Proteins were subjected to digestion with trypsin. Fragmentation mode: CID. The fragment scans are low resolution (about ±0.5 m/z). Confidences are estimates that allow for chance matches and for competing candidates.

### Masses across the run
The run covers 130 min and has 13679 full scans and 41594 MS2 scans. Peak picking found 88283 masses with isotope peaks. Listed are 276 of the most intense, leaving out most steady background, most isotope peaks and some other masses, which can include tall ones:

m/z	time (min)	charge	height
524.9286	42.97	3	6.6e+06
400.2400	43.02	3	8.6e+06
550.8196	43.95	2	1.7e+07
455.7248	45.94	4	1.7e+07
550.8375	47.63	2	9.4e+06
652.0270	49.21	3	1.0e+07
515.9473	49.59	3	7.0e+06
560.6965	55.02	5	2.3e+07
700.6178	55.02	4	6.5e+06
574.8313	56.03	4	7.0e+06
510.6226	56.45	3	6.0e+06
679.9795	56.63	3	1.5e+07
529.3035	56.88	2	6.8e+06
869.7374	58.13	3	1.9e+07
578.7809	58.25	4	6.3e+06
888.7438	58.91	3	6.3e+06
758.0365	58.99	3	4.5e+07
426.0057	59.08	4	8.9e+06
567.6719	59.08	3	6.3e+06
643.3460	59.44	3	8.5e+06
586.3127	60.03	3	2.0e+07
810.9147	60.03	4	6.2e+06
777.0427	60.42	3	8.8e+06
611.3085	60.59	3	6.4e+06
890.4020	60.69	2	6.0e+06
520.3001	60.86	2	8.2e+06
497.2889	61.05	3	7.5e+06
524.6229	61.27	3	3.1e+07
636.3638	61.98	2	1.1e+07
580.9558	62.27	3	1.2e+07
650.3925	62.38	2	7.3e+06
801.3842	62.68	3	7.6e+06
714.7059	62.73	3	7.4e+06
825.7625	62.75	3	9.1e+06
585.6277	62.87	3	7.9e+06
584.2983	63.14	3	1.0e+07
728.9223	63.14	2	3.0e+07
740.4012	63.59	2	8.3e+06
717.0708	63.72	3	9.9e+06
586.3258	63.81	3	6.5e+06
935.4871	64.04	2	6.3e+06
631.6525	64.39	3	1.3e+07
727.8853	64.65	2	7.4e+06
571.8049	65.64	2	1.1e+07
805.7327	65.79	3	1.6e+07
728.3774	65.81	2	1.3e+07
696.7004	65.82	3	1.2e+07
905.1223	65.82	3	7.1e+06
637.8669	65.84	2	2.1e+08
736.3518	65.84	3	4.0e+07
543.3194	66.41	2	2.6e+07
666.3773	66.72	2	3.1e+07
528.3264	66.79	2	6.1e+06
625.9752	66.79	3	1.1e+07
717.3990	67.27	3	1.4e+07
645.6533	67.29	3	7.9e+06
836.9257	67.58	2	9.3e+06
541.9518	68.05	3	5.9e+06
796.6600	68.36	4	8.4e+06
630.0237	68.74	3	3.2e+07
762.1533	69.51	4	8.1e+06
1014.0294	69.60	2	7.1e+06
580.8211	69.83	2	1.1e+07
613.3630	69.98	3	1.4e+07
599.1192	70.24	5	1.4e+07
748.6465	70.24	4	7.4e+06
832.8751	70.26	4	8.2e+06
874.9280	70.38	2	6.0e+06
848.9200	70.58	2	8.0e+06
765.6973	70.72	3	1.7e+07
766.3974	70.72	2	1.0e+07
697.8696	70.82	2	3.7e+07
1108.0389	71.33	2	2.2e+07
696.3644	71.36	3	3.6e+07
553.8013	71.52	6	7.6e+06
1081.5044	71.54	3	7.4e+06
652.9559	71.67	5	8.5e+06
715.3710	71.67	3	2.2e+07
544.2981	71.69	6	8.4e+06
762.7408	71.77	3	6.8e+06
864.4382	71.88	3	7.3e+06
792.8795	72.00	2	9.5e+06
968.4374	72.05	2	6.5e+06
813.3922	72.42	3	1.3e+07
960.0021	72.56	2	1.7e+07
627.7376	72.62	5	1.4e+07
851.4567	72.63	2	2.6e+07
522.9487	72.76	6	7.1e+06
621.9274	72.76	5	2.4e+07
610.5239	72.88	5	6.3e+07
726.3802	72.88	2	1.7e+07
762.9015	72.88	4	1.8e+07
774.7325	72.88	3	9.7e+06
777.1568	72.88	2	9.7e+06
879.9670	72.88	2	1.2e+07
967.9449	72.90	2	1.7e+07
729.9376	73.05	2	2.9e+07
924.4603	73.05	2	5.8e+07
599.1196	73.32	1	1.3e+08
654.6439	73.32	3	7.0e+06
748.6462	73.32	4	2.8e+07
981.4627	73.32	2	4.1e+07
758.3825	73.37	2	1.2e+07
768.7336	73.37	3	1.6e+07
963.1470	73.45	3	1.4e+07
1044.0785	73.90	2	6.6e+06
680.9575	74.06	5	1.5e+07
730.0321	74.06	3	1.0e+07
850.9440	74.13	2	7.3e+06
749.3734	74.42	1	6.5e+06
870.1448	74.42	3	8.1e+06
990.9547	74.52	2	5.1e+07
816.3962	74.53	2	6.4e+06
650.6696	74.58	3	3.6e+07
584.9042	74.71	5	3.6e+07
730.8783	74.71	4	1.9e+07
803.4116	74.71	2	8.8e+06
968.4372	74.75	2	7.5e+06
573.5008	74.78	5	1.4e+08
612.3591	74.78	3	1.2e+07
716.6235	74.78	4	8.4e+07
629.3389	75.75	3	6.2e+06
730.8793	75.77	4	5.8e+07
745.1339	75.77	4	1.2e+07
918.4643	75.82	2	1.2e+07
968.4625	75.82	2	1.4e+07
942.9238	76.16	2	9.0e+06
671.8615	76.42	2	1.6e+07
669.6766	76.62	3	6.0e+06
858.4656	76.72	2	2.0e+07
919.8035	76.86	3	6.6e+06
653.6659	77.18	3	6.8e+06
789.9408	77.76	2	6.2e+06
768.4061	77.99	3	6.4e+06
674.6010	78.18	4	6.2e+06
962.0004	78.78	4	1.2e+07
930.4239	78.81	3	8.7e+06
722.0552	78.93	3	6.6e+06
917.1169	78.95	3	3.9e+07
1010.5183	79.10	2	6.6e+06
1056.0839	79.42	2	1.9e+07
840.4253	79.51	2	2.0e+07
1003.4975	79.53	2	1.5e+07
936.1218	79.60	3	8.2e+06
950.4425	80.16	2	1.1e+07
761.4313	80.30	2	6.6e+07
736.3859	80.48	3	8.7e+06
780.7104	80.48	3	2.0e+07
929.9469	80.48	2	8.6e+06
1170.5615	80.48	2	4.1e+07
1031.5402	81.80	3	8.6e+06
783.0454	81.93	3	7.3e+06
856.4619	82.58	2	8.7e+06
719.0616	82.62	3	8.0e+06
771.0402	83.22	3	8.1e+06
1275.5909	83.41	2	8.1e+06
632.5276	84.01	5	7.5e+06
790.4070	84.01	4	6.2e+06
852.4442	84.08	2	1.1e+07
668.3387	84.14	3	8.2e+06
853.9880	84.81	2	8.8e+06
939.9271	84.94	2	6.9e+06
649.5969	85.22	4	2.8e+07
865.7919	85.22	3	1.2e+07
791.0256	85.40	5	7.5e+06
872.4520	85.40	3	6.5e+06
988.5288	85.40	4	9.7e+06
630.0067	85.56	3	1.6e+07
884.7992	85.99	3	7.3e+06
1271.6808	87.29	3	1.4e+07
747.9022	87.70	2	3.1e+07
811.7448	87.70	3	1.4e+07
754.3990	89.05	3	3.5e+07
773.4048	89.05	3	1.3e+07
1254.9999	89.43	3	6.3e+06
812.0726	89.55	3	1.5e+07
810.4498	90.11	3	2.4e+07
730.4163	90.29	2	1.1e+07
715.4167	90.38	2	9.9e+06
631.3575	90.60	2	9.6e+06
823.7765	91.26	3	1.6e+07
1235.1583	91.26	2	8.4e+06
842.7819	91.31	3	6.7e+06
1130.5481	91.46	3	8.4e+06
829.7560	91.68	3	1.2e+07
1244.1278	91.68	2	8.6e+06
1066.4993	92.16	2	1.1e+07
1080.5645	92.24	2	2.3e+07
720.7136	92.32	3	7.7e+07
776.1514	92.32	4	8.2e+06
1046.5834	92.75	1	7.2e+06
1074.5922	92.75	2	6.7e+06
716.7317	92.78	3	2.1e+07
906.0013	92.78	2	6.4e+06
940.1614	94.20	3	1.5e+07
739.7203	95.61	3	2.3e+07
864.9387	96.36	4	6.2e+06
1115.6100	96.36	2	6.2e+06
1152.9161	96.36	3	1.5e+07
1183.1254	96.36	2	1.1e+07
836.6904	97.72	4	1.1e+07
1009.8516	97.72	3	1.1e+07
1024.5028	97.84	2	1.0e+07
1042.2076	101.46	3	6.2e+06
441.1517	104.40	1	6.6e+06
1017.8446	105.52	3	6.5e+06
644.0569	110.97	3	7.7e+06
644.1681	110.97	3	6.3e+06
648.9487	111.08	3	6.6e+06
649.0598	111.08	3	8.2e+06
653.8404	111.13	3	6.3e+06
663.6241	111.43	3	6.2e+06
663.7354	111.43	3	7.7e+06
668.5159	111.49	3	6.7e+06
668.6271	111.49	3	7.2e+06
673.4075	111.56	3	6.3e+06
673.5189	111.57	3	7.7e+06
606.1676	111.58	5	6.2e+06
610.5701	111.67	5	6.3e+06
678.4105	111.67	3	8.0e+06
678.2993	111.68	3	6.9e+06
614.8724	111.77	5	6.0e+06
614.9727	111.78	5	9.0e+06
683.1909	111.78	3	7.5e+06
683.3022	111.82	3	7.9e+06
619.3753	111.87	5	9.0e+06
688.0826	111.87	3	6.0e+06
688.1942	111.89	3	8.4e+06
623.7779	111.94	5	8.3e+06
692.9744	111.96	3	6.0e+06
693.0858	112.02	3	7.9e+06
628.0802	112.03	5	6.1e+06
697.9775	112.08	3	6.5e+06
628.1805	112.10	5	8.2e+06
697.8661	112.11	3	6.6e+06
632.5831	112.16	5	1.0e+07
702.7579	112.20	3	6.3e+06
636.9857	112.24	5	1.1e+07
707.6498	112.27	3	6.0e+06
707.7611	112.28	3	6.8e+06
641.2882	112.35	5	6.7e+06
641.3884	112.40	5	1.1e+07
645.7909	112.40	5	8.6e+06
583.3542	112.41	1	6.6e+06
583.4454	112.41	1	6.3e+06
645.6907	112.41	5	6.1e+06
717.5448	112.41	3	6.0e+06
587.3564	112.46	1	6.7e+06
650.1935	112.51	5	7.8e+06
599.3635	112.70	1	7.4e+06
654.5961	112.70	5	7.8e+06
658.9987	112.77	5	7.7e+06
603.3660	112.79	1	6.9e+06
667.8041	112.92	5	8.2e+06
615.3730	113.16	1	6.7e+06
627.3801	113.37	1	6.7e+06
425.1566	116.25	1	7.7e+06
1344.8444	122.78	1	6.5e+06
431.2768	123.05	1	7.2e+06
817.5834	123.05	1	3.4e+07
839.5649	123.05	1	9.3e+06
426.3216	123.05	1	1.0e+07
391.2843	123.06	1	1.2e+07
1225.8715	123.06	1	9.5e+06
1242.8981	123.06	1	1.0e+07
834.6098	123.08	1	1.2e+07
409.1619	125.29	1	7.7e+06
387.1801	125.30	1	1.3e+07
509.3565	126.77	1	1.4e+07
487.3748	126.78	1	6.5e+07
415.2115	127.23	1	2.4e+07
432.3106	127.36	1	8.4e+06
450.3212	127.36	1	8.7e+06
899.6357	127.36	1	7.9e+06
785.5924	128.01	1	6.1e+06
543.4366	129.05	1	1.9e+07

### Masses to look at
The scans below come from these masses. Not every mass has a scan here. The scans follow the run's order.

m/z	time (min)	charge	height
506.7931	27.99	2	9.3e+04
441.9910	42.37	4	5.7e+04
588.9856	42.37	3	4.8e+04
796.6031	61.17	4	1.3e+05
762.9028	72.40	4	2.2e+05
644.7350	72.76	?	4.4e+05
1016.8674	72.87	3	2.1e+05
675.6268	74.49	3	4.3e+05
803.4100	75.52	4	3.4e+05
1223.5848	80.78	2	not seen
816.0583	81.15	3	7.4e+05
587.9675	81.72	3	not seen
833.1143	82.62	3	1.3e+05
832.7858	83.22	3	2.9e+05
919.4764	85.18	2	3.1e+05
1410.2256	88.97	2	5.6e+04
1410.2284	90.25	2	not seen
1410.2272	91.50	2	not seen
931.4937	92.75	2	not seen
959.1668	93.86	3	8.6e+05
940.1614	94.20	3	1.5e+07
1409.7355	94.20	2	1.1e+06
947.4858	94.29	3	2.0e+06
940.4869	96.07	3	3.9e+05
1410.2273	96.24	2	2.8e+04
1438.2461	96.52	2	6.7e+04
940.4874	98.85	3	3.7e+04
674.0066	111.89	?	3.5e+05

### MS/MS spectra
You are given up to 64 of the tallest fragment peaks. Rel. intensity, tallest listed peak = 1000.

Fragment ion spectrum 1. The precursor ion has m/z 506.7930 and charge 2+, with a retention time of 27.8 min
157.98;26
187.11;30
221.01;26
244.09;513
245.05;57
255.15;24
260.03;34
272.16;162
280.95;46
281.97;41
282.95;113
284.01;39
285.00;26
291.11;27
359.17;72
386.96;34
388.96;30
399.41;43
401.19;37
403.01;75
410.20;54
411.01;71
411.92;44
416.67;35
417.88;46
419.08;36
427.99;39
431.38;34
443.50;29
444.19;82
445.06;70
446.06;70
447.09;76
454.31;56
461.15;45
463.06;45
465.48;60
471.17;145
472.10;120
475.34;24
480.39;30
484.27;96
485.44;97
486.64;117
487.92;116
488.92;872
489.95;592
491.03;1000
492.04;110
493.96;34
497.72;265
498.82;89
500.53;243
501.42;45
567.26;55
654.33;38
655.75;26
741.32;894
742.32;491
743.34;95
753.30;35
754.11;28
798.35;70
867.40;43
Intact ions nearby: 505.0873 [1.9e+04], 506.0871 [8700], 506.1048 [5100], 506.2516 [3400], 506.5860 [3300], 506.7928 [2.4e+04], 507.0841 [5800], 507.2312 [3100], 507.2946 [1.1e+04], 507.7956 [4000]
Peak annotations: a2 at 244.09, y2 at 260.03, b2 at 272.16, b3 at 359.17, b4 at 446.06, prec-H2O^2 at 497.72, y5 at 567.26, y6 at 654.33, y7 at 741.32, y7 13C at 742.32, b7 at 753.30
Match: (cam)-TISSGIHLK
Confidence in the match: doubtful, 25%

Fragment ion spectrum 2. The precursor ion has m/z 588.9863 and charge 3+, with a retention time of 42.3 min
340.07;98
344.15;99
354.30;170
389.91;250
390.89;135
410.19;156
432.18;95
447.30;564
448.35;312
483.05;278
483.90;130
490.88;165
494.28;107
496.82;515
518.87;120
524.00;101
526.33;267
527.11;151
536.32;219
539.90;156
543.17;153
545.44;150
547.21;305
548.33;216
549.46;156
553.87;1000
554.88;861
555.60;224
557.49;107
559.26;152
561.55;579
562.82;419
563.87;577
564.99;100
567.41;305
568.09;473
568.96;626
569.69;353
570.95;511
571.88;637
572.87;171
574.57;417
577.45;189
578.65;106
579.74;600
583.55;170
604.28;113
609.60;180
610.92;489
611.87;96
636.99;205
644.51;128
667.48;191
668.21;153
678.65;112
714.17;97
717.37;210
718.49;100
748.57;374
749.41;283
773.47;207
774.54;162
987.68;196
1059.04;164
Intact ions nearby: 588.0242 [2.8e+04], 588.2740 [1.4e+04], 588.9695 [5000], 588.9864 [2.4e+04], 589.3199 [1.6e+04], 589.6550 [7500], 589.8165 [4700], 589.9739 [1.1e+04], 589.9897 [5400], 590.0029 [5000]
Peak annotations: b6^2 at 354.30, b7^2 at 389.91, b4 at 410.19, y4 at 432.18, b8^2 at 447.30, y9^2 at 494.28, b9^2 at 496.82, y5 at 545.44, b5 at 547.21, b10^2 at 561.55, b11^2 at 610.92, y6 at 644.51, b12^2 at 667.48, y12^2 at 678.65, y7 at 773.47, y9 at 987.68
Match: RPGVHC(cam)ADVEVIATLK
Confidence in the match: confident, 99%

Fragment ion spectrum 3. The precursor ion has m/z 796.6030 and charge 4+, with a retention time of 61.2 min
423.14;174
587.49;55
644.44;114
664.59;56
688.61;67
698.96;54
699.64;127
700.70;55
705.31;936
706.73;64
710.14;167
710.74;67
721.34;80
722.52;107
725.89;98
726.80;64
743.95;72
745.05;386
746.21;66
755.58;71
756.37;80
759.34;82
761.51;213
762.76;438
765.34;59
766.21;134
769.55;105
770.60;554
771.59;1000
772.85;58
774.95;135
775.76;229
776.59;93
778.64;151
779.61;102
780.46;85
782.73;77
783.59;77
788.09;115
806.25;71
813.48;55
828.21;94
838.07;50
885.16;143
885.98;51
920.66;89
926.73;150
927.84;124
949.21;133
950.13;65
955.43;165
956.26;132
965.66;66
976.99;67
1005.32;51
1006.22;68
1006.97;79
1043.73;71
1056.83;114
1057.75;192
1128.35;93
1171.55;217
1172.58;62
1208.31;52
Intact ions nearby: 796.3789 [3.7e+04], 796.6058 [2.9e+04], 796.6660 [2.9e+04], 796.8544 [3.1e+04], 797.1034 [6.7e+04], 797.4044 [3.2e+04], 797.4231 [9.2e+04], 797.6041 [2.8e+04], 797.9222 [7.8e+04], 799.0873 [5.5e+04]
Peak annotations: b11^2 at 644.44, b14^2 at 765.34, b7 at 769.55, y13^2 at 770.60, y14^2 at 828.21, y15^2 at 885.16, y16^2 at 920.66, y17^2 at 949.21, y18^2 at 1006.22, y20^2 at 1128.35, y21^2 at 1208.31
Match: MHGLC(cam)GIC(cam)DENGANDFTLRDGTVTTDWK
Confidence in the match: fairly confident, 90%

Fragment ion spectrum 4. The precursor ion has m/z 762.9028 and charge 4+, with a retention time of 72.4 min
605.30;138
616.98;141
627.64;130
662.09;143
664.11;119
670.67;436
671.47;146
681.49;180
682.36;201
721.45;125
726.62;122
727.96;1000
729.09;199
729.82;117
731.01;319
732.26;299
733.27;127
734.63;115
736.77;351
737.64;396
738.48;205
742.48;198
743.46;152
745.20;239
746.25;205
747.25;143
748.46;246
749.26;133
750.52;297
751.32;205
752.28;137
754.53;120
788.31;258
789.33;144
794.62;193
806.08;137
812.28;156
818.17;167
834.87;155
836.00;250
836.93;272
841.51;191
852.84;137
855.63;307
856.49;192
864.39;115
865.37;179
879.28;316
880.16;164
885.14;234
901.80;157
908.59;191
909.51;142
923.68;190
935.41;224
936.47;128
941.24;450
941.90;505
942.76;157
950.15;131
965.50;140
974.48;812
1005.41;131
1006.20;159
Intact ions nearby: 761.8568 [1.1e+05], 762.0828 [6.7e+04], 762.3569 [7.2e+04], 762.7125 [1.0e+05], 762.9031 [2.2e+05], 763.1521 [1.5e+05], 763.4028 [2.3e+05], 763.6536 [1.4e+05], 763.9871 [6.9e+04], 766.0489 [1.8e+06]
Peak annotations: y14^2 at 737.64, b17^2 at 836.93, y25^3 at 855.63, y7 at 864.39, y26^3 at 879.28, y28^3 at 941.24, y18^2 or b11-NH3 at 965.50, y29^3 at 974.48
Match: KVADALANAAGHLDDLPGALSALSDLH(cam)AHK
Confidence in the match: doubtful, 15%
Alternative assignments: KVADALANAAGHLDDLPGALSALSDLHAH(cam)K (doubtful, 15%); KVADALANAAGHLDDLPGALSALSD(cam)LHAHK (doubtful, 10%)
The fragments leave the site open.

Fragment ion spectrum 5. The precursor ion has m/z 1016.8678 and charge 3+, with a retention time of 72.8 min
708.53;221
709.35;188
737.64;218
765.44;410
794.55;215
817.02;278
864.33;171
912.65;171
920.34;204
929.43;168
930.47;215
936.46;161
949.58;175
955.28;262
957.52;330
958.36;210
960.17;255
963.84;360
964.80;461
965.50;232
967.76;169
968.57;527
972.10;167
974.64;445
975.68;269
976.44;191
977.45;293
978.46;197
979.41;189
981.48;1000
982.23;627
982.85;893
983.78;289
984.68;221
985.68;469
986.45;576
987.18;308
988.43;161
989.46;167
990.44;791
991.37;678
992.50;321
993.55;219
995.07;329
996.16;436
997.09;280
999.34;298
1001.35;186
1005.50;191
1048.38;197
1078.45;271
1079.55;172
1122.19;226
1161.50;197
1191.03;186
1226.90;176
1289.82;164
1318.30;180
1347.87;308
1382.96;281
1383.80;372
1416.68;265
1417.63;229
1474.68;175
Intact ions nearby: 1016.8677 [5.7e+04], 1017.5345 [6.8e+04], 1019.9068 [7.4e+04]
Peak annotations: nothing assigned
Match: no confident match

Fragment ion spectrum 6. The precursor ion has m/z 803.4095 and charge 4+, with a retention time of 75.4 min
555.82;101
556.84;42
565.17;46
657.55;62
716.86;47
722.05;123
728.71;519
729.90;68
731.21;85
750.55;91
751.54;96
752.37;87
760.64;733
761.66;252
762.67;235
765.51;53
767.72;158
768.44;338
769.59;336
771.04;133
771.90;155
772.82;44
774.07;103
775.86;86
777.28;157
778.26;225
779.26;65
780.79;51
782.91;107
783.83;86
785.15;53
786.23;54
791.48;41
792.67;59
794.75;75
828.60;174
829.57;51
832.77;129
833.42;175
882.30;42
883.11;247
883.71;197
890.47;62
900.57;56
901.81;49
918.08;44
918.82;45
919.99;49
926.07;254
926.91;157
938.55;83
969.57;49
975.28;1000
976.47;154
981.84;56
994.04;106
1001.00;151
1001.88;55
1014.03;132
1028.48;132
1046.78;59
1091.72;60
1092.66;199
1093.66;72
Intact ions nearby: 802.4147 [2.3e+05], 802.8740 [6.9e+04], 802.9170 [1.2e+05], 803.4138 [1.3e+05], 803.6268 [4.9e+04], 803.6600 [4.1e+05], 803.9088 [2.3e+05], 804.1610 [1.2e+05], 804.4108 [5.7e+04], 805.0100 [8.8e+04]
Peak annotations: y20^3 or b5 at 728.71, b13^2 at 774.07, y15^2 at 833.42, b7 at 900.57, y26^3 at 975.28
Match: (cam)-AC(cam)FEYTAKPSGYNPPISILGILEAEKER
Confidence in the match: doubtful, 30%

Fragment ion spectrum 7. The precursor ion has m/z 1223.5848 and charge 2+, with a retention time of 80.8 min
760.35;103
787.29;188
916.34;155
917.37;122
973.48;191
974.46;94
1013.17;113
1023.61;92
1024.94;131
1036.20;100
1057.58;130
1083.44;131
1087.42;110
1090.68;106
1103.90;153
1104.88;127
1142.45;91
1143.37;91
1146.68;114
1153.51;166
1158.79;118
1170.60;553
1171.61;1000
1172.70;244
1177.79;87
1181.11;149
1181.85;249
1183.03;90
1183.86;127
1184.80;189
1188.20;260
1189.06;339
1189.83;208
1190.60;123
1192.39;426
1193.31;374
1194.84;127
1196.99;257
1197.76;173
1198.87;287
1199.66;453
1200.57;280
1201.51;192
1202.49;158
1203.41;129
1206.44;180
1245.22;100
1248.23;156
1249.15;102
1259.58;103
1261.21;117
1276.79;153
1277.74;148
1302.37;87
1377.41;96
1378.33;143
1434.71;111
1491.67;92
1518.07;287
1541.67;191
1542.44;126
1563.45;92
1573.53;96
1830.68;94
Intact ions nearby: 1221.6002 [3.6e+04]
Peak annotations: y6 at 787.29, y8 at 973.48, y8 13C at 974.46, b10 at 1087.42, y21^2 at 1188.20
Match: AQEAC(cam)GPLEMDSALSVVQNLE(cam)K
Confidence in the match: doubtful, 25%
Alternative assignments: (cam)-AQEAC(cam)GPLEMDSALSVVQNLEK (doubtful, 5%)
The fragments leave the site open.

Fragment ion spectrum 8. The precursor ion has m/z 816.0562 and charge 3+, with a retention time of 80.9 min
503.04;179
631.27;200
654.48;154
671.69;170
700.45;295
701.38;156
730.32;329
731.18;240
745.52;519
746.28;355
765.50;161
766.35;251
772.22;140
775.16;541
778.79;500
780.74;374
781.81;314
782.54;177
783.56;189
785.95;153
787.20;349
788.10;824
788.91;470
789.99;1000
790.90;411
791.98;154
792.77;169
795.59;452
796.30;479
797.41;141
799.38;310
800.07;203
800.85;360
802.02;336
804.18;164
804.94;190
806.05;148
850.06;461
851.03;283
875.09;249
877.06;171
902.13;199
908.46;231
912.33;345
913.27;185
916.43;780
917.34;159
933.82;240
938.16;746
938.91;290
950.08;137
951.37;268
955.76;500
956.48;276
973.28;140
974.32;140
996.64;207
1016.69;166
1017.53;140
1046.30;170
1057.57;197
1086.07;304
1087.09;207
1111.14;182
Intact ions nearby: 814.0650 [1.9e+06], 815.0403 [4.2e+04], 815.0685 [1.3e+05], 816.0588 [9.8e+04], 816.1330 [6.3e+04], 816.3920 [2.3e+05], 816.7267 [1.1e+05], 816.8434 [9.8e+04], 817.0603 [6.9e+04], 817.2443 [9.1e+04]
Peak annotations: nothing assigned
Match: no reliable match

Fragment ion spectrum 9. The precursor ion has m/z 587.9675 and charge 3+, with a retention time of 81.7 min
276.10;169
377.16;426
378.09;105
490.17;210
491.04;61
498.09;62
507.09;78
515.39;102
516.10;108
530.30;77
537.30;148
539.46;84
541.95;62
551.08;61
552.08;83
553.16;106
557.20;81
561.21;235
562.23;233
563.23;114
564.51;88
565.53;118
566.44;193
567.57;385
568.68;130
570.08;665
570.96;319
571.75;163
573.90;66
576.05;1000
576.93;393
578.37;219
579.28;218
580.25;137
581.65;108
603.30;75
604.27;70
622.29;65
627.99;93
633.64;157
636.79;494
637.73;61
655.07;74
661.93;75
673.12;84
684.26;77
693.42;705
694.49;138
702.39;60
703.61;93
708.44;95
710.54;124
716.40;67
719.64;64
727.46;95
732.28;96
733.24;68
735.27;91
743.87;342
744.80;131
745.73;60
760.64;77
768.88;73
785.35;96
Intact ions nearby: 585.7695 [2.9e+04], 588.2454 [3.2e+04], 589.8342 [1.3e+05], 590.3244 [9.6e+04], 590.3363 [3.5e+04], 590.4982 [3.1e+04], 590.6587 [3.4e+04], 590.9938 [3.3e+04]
Peak annotations: y2 at 276.10, y3 at 377.16, y3 13C at 378.09, y4 at 490.17, y4 13C at 491.04, y9^2 at 515.39, y5 at 603.30, b12^2 at 636.79, b13^2 at 693.42, y6 at 732.28, b14^2 at 743.87
Match: (cam)-GTGTDEDALIEILTTR
Confidence in the match: doubtful, 30%
Alternative assignments: GTGTDED(cam)ALIEILTTR (doubtful, 5%)
The fragments leave the site open.

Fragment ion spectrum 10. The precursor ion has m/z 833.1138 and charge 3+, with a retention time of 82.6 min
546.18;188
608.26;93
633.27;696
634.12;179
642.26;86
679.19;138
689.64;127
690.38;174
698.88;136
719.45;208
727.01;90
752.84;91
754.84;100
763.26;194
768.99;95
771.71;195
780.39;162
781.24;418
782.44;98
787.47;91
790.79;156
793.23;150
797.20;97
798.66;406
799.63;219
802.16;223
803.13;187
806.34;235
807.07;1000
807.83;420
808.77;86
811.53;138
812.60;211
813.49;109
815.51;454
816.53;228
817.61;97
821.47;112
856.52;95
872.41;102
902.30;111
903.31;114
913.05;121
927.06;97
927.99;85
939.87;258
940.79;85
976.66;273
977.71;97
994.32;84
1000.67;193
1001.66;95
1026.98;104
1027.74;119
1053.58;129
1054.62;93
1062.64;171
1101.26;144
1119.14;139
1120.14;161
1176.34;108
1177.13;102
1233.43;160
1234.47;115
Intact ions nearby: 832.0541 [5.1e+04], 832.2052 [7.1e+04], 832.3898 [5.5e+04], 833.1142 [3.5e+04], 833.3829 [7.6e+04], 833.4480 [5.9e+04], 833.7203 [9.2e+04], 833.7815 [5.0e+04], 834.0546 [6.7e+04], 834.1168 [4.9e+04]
Peak annotations: y5 at 546.18, b13-H2O^2 at 633.27, b13^2 at 642.26, b14^2 at 698.88, b15^2 at 763.26, y7 at 787.47, b16^2 at 798.66, y8 at 902.30, b19^2 at 976.66, y20^2 at 1027.74, b21^2 at 1062.64, b22^2 at 1119.14, b23^2 at 1176.34
Match: RASELAVSEVAGLLQADLQN(deam)GLNK
Confidence in the match: tentative, 50%

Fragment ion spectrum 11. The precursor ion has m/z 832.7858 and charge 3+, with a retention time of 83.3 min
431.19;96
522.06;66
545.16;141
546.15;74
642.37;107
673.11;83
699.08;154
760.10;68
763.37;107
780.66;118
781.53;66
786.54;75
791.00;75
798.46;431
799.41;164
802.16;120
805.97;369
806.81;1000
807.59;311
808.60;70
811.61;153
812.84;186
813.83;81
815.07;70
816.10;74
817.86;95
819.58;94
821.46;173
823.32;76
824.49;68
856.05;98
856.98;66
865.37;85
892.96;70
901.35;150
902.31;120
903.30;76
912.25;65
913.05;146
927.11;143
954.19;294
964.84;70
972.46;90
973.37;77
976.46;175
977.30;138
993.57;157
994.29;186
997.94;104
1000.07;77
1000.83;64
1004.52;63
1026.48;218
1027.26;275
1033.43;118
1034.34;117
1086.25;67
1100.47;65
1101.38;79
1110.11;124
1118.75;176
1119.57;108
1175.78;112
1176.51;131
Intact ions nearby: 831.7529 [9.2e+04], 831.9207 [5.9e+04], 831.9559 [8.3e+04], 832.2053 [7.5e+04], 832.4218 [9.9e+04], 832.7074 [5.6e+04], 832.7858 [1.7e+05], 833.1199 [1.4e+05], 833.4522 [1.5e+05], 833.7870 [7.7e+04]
Peak annotations: y4 at 431.19, y5 at 545.16, b13^2 at 642.37, b14^2 at 699.08, b15^2 at 763.37, y7 at 786.54, b16^2 at 798.46, b17^2 at 856.05, y8 at 901.35, y9 at 972.46, b19^2 at 976.46, y20^2 at 1027.26, b20^2 at 1033.43, y10 at 1100.47, b22^2 at 1118.75, b23^2 at 1175.78
Match: RASELAVSEVAGLLQADLQNGLNK
Confidence in the match: confident, 99%

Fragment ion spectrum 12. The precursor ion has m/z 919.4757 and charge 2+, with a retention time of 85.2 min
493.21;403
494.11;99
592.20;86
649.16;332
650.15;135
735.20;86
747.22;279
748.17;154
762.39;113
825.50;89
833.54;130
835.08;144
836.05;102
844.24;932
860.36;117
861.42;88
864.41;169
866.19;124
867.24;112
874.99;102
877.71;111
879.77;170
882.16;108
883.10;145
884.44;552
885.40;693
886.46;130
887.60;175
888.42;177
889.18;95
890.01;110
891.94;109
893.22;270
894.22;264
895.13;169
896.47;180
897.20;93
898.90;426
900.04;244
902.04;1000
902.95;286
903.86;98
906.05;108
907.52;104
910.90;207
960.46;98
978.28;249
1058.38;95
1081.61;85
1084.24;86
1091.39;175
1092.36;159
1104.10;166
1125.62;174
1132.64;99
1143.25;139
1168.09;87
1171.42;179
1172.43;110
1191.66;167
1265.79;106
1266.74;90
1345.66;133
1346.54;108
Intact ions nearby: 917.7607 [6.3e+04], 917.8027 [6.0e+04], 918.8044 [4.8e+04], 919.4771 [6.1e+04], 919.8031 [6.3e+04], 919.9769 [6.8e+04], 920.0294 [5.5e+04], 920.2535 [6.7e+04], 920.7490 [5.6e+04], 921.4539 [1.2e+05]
Peak annotations: y5 at 493.21, y5 13C at 494.11, y6 at 592.20, y7 at 649.16, y7 13C at 650.15, b6 at 747.22, b6 13C at 748.17, y8 at 762.39, b7 at 860.36, y10 at 978.28, b9-H2O at 1058.38, y11 at 1091.39, b10-H2O at 1171.42, b12 at 1345.66, b12 13C at 1346.54
Match: (cam)-LSDFNIIDTLGVGGFGR
Confidence in the match: doubtful, 35%

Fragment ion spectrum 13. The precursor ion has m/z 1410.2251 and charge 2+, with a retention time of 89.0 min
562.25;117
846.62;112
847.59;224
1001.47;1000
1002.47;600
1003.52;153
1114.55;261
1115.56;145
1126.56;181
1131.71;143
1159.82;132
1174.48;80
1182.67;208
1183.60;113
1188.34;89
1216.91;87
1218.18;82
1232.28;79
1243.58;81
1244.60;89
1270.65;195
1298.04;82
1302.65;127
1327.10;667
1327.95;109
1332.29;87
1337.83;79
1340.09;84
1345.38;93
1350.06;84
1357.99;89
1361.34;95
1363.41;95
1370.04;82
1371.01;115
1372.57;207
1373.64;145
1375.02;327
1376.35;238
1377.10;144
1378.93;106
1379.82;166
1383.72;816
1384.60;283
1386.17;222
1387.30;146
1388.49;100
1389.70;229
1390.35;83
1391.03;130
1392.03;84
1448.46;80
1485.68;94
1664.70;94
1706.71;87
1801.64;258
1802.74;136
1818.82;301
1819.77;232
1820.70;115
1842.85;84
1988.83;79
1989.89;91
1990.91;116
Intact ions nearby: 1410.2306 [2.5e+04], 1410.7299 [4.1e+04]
Peak annotations: y5 at 562.25, y9 at 1001.47, y9 13C at 1002.47, y10 at 1114.55, y10 13C at 1115.56, y20^2 at 1182.67, b10-H2O at 1188.34, y21^2 at 1232.28, y11 at 1243.58, y12 at 1372.57, y12 13C at 1373.64, y13 at 1485.68, b15 at 1818.82, b15 13C at 1819.77, y16 at 1842.85, a17 at 1988.83
Match: NLEVLNFFNN(deam)QIEELPTQISSLQK
Confidence in the match: doubtful, 35%
Alternative assignments: NLEVLNFFNNQ(deam)IEELPTQISSLQK (doubtful, 30%); NLEVLNFFN(deam)NQIEELPTQISSLQK (doubtful, 20%)
The fragments leave the site open.

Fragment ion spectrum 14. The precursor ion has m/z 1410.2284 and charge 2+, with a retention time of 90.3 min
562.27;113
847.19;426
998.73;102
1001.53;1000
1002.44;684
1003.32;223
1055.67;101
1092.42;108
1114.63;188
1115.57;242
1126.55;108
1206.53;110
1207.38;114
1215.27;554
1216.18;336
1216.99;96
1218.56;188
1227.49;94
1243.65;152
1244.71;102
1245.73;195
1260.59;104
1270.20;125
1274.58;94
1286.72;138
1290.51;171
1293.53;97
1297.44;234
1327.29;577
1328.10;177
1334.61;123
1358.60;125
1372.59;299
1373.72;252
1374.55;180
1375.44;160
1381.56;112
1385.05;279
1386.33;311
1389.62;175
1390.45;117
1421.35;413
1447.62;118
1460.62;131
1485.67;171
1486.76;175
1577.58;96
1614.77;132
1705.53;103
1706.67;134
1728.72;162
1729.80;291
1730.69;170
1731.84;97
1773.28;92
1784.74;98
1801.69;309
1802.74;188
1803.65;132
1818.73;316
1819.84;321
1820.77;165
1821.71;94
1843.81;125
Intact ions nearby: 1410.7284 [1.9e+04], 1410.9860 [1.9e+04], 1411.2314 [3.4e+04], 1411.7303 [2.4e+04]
Peak annotations: y5 at 562.27, y9 at 1001.53, y9 13C at 1002.44, b9 at 1092.42, y10 at 1114.63, b10 at 1206.53, y11 at 1243.65, y11 13C at 1244.71, b11 at 1334.61, y12 at 1372.59, y12 13C at 1373.72, b12 at 1447.62, y13 at 1485.67, y13 13C at 1486.76, b15 at 1818.73, b15 13C at 1819.84
Match: NLEVLNFFN(deam)NQIEELPTQISSLQK
Confidence in the match: doubtful, 20%
Alternative assignments: NLEVLNFFNN(deam)QIEELPTQISSLQK (doubtful, 20%); NLEVLN(deam)FFNNQIEELPTQISSLQK (doubtful, 20%); NLEVLNFFNNQ(deam)IEELPTQISSLQK (doubtful, 15%)
The fragments leave the site open.

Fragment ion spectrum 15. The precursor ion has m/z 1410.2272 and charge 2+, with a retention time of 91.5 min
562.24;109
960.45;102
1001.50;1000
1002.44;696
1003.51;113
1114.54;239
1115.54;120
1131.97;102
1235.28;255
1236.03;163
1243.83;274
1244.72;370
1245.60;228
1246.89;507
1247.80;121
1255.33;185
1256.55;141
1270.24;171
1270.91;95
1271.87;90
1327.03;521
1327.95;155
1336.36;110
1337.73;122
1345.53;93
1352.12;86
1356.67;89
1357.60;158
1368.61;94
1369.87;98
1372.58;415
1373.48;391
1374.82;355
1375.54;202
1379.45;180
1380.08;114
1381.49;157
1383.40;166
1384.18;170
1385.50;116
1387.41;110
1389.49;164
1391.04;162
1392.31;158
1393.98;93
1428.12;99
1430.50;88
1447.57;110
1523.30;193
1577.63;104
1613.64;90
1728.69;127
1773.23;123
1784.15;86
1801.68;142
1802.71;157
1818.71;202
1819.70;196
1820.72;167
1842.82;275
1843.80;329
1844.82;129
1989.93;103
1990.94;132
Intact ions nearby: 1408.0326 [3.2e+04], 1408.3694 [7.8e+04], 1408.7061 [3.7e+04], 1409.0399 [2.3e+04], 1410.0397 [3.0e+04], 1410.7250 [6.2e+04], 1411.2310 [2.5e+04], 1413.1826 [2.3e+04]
Peak annotations: y5 at 562.24, b8-NH3 at 960.45, y9 at 1001.50, y9 13C at 1002.44, y10 at 1114.54, y10 13C at 1115.54, y12 at 1372.58, y12 13C at 1373.48, b12-NH3 at 1430.50, b12 at 1447.57, y14 at 1613.64, y15 at 1728.69, b15-NH3 at 1801.68, b15-NH3 13C at 1802.71, b15 at 1818.71, b15 13C at 1819.70, y16 at 1842.82, y16 13C at 1843.80, y17 at 1989.93, y17 13C at 1990.94
Match: NLEVLNFFNN(deam)QIEELPTQISSLQK
Confidence in the match: leaning, 70%
Alternative assignments: NLEVLNFFNNQ(deam)IEELPTQISSLQK (doubtful, 10%); NLEVLNFFN(deam)NQIEELPTQISSLQK (doubtful, 5%)
The fragments leave the site open.

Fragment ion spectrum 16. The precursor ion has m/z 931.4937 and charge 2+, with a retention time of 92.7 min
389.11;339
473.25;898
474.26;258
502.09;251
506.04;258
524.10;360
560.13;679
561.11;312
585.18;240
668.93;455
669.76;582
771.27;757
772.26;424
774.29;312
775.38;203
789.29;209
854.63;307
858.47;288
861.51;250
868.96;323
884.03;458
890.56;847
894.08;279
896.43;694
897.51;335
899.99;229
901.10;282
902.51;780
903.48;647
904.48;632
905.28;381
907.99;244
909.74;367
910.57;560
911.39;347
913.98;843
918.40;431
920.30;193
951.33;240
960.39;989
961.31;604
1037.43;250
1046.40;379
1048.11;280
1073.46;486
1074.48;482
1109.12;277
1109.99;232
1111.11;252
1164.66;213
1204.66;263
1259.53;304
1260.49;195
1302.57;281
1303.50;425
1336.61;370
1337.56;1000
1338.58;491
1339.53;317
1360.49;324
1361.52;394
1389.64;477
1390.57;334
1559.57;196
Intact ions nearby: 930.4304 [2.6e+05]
Peak annotations: b3 at 389.11, y4 at 473.25, y5 at 560.13, y5 13C at 561.11, b5-H2O at 585.18, b6-H2O at 771.27, b6-H2O 13C at 772.26, y7 at 774.29, y7 13C at 775.38, b6 at 789.29, b7 at 902.51, y9 at 960.39, y9 13C at 961.31, y10 at 1073.46, y11 at 1259.53, y11 13C at 1260.49, b11 at 1302.57, y12 at 1360.49, b12 at 1389.64, b12 13C at 1390.57
Match: (cam)-FALITWIGEDVSGLQR
Confidence in the match: leaning, 70%

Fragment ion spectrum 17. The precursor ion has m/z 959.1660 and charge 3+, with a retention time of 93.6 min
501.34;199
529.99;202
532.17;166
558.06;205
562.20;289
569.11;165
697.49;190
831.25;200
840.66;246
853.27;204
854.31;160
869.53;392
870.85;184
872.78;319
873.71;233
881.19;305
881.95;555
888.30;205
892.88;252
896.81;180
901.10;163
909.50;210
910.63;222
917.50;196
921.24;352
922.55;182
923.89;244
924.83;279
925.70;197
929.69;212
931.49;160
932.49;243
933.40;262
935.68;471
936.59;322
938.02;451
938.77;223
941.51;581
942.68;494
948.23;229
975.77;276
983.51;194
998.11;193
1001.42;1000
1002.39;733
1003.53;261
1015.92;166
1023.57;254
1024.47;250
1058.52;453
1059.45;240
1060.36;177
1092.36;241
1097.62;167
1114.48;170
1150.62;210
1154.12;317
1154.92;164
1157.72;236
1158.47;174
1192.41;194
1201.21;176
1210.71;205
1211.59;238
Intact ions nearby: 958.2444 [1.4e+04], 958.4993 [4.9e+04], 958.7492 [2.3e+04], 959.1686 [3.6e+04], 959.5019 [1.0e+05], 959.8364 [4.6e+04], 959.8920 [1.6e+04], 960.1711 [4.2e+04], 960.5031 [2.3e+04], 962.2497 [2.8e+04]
Peak annotations: y5 at 562.20, b14^2 at 881.19, y15^2 at 892.88, b15^2 at 938.02, y9-H2O at 983.51, y9 at 1001.42, y9 13C at 1002.39, y17^2 at 1023.57, y10 at 1114.48, y19^2 at 1154.12, b19^2 at 1157.72, b20^2 at 1201.21, y20^2 at 1210.71
Match: NLEVLNFFNNQIE(cam)ELPTQISSLQK
Confidence in the match: doubtful, 15%
Alternative assignments: NLEVLNFFNNQIEE(cam)LPTQISSLQK (doubtful, 15%)
The fragments leave the site open.

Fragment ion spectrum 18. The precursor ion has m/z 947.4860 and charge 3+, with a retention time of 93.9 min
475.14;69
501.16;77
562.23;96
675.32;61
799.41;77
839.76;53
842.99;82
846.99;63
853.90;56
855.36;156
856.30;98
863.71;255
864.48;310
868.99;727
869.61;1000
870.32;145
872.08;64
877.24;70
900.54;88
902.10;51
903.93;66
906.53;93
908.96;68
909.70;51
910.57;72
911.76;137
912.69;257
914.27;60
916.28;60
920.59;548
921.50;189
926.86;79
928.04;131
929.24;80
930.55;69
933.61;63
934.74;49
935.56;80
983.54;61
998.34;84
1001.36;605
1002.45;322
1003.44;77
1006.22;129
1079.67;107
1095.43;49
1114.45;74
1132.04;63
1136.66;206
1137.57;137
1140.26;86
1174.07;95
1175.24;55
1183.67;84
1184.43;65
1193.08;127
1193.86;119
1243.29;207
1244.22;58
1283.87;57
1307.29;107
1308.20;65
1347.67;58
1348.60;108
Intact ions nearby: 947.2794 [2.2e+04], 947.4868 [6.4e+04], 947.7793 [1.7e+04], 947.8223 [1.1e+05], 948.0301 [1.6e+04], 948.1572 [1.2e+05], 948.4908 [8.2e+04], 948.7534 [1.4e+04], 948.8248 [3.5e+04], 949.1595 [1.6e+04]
Peak annotations: nothing assigned
Match: unidentified

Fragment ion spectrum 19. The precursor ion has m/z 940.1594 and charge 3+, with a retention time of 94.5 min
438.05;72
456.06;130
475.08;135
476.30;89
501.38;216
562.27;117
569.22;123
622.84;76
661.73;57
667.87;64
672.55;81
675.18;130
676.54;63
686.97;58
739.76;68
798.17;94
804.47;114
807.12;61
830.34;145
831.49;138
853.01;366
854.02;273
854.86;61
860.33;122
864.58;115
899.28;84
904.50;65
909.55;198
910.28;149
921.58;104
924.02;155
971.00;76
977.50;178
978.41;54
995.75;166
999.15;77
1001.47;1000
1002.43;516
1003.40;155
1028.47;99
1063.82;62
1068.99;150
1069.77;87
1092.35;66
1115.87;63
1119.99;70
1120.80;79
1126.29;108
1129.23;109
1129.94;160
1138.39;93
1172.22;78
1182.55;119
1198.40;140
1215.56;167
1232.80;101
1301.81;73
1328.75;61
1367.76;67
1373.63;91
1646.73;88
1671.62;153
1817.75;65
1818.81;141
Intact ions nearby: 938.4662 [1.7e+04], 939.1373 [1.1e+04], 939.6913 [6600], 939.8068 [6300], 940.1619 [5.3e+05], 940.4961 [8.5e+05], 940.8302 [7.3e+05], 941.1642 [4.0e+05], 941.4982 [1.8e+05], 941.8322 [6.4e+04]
Peak annotations: b4-H2O at 438.05, b4 at 456.06, y4 at 475.08, y9^2 at 501.38, y5 at 562.27, b5 at 569.22, y6 at 675.18, y12^2 at 686.97, b7 at 830.34, b14^2 at 853.01, y15^2 at 864.58, y8 at 904.50, b15^2 at 909.55, y16^2 at 921.58, b8 at 977.50, b8 13C at 978.41, y9 at 1001.47, y9 13C at 1002.43, y18^2 at 1068.99, b19-H2O^2 at 1119.99, b19^2 at 1129.23, y20^2 at 1182.55, b15 at 1817.75
Match: NLEVLNFFNNQIEELPTQISSLQK
Confidence in the match: confident, 99%

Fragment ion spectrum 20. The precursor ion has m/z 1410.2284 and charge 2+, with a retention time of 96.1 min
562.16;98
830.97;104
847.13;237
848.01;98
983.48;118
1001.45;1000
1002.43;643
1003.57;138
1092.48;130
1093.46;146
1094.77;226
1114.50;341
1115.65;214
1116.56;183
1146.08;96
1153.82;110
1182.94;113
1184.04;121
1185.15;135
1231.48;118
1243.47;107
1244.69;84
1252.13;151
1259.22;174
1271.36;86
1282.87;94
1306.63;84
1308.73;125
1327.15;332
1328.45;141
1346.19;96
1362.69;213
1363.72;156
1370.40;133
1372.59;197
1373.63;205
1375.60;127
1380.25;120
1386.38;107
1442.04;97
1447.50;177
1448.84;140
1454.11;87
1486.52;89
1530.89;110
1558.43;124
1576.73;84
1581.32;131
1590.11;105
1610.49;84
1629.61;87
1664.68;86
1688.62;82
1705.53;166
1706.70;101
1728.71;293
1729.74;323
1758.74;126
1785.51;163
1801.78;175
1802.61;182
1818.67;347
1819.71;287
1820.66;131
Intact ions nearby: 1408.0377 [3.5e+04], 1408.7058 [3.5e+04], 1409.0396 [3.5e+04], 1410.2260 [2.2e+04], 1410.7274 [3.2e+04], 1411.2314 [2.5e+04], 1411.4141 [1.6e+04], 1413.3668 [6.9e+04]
Peak annotations: y5 at 562.16, y9-H2O at 983.48, y9 at 1001.45, y9 13C at 1002.43, b9 at 1092.48, y10 at 1114.50, y10 13C at 1115.65, y11 at 1243.47, a11 at 1306.63, y12 at 1372.59, y12 13C at 1373.63, b12 at 1447.50, b13 at 1576.73, b14-NH3 at 1688.62, b14 at 1705.53, b14 13C at 1706.70, b15-NH3 at 1801.78, b15-NH3 13C at 1802.61, b15 at 1818.67, b15 13C at 1819.71
Match: NLEVLNFFN(deam)NQIEELPTQISSLQK
Confidence in the match: doubtful, 20%
Alternative assignments: NLEVLNFFNN(deam)QIEELPTQISSLQK (doubtful, 20%); NLEVLN(deam)FFNNQIEELPTQISSLQK (doubtful, 20%); N(deam)LEVLNFFNNQIEELPTQISSLQK (doubtful, 15%)
The fragments leave the site open.

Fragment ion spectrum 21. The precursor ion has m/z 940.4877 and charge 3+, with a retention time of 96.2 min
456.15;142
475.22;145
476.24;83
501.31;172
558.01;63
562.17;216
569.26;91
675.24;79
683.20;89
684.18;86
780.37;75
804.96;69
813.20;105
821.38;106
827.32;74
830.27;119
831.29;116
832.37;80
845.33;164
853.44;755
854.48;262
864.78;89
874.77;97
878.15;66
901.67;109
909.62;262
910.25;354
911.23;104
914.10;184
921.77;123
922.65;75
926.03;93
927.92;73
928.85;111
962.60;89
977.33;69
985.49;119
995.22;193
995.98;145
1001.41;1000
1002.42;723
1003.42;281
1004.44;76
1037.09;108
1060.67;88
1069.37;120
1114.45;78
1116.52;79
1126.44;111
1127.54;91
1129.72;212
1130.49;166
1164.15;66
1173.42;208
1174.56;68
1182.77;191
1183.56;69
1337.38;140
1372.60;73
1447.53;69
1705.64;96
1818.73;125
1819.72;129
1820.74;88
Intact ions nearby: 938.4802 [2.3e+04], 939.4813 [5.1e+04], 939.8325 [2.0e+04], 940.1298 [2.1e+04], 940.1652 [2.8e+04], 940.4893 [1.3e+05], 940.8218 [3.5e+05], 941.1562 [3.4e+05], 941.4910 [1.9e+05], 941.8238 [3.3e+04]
Peak annotations: b4 at 456.15, y4 at 475.22, y9^2 at 501.31, y5 at 562.17, b5 at 569.26, y6 at 675.24, b6 at 683.20, b7-NH3 at 813.20, b7 at 830.27, b14^2 at 853.44, y15^2 at 864.78, b15^2 at 910.25, y16^2 at 921.77, b8 at 977.33, y17^2 at 995.22, y9 at 1001.41, y9 13C at 1002.42, y18^2 at 1069.37, y10 at 1114.45, y19^2 at 1126.44, b19^2 at 1129.72, b20-H2O^2 at 1164.15, b20^2 or y20-H2O^2 at 1173.42, y20^2 at 1182.77, b23^2 at 1337.38, y12 at 1372.60, b12 at 1447.53, b14 at 1705.64, b15 at 1818.73, b15 13C at 1819.72
Match: NLEVLNFFNN(deam)QIEELPTQISSLQK
Confidence in the match: tentative, 45%
Alternative assignments: NLEVLNFFNNQ(deam)IEELPTQISSLQK (doubtful, 25%); NLEVLNFFN(deam)NQIEELPTQISSLQK (doubtful, 25%)
The fragments leave the site open.

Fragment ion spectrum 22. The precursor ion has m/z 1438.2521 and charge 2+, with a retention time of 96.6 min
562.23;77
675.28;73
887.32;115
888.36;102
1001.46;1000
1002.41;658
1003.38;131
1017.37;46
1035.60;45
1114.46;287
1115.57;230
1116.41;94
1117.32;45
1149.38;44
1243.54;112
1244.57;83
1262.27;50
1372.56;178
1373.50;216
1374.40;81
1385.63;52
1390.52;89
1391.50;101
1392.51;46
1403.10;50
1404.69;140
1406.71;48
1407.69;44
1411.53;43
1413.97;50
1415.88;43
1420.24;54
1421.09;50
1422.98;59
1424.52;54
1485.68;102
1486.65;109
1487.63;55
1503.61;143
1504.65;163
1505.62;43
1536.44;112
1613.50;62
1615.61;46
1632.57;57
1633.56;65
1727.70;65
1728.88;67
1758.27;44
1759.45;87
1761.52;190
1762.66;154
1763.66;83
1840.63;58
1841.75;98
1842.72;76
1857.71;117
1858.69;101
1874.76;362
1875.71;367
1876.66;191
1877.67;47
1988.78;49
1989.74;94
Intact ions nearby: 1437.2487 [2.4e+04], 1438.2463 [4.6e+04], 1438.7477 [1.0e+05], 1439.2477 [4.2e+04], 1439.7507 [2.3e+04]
Peak annotations: y5 at 562.23, y6 at 675.28, b7 at 887.32, y9 at 1001.46, y9 13C at 1002.41, b8-NH3 at 1017.37, y10 at 1114.46, y10 13C at 1115.57, y11 at 1243.54, y11 13C at 1244.57, y12 or b11-H2O at 1372.56, b11-NH3 at 1373.50, b11-NH3 13C at 1374.40, b11 at 1390.52, y13 at 1485.68, b12-NH3 at 1486.65, b12-NH3 13C at 1487.63, b12 at 1503.61, b12 13C at 1504.65, b13-NH3 at 1615.61, b13 at 1632.57, b13 13C at 1633.56, y15 at 1727.70, y15 13C at 1728.88, y16 at 1841.75, y16 13C at 1842.72, b15-NH3 at 1857.71, b15-NH3 13C at 1858.69, b15 at 1874.76, b15 13C at 1875.71, y17 at 1988.78
Match: (cam)-NLEVLNFFNNQIEELPTQISSLQK
Confidence in the match: doubtful, 35%

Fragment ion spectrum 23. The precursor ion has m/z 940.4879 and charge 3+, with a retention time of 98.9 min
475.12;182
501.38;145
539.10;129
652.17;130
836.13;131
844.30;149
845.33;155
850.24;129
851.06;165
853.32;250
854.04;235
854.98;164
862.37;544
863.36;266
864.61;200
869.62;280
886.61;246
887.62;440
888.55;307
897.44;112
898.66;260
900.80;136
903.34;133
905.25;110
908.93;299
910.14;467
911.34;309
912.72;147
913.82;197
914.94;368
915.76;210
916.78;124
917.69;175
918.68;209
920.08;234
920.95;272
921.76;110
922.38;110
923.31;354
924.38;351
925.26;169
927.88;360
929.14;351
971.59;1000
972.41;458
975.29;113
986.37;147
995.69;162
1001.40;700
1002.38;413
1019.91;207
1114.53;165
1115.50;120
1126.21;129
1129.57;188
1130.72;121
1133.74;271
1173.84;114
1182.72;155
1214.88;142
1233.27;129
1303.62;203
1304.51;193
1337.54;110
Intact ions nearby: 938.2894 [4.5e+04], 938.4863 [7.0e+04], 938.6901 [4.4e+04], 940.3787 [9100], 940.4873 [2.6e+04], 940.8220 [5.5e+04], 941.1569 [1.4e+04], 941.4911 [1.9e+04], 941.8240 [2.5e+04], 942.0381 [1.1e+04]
Peak annotations: y4 at 475.12, y9^2 at 501.38, b14^2 at 853.32, y15^2 at 864.61, b15^2 at 910.14, y16^2 at 922.38, y17^2 at 995.69, y9 at 1001.40, y9 13C at 1002.38, y10 at 1114.53, y10 13C at 1115.50, y19^2 at 1126.21, b19^2 at 1129.57, y20^2 at 1182.72, b23^2 at 1337.54
Match: NLEVLNFFN(deam)NQIEELPTQISSLQK
Confidence in the match: doubtful, 35%
Alternative assignments: NLEVLNFFNN(deam)QIEELPTQISSLQK (doubtful, 25%); NLEVLNFFNNQ(deam)IEELPTQISSLQK (doubtful, 15%); NLEVLN(deam)FFNNQIEELPTQISSLQK (doubtful, 10%)
The fragments leave the site open.

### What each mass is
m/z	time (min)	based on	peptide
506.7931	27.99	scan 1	(cam)-TISSGIHLK (only a guess)
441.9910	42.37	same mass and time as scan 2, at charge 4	RPGVHC(cam)ADVEVIATLK
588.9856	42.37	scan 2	RPGVHC(cam)ADVEVIATLK
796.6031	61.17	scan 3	MHGLC(cam)GIC(cam)DENGANDFTLRDGTVTTDWK
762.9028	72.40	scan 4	KVADALANAAGHLDDLPGALSALSDLH(cam)AHK (only a guess)
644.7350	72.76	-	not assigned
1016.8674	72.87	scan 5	not assigned
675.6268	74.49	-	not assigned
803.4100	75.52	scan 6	(cam)-AC(cam)FEYTAKPSGYNPPISILGILEAEKER (only a guess)
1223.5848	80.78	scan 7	AQEAC(cam)GPLEMDSALSVVQNLE(cam)K (only a guess)
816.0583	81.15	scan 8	not assigned
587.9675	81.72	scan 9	(cam)-GTGTDEDALIEILTTR (only a guess)
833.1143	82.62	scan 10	RASELAVSEVAGLLQADLQN(deam)GLNK (uncertain)
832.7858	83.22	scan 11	RASELAVSEVAGLLQADLQNGLNK
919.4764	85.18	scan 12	(cam)-LSDFNIIDTLGVGGFGR (only a guess)
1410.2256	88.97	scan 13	NLEVLNFFNN(deam)QIEELPTQISSLQK (site uncertain)
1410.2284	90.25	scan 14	NLEVLNFFN(deam)NQIEELPTQISSLQK (only a guess)
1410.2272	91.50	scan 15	NLEVLNFFNN(deam)QIEELPTQISSLQK (site uncertain)
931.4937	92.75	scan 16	(cam)-FALITWIGEDVSGLQR (uncertain)
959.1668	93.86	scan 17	NLEVLNFFNNQIE(cam)ELPTQISSLQK (only a guess)
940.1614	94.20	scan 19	NLEVLNFFNNQIEELPTQISSLQK
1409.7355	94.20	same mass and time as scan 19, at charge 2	NLEVLNFFNNQIEELPTQISSLQK
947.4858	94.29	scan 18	not assigned
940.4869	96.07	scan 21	NLEVLNFFNN(deam)QIEELPTQISSLQK (site uncertain)
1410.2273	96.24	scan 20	NLEVLNFFN(deam)NQIEELPTQISSLQK (only a guess)
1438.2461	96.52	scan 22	(cam)-NLEVLNFFNNQIEELPTQISSLQK (only a guess)
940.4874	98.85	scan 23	NLEVLNFFN(deam)NQIEELPTQISSLQK (site uncertain)
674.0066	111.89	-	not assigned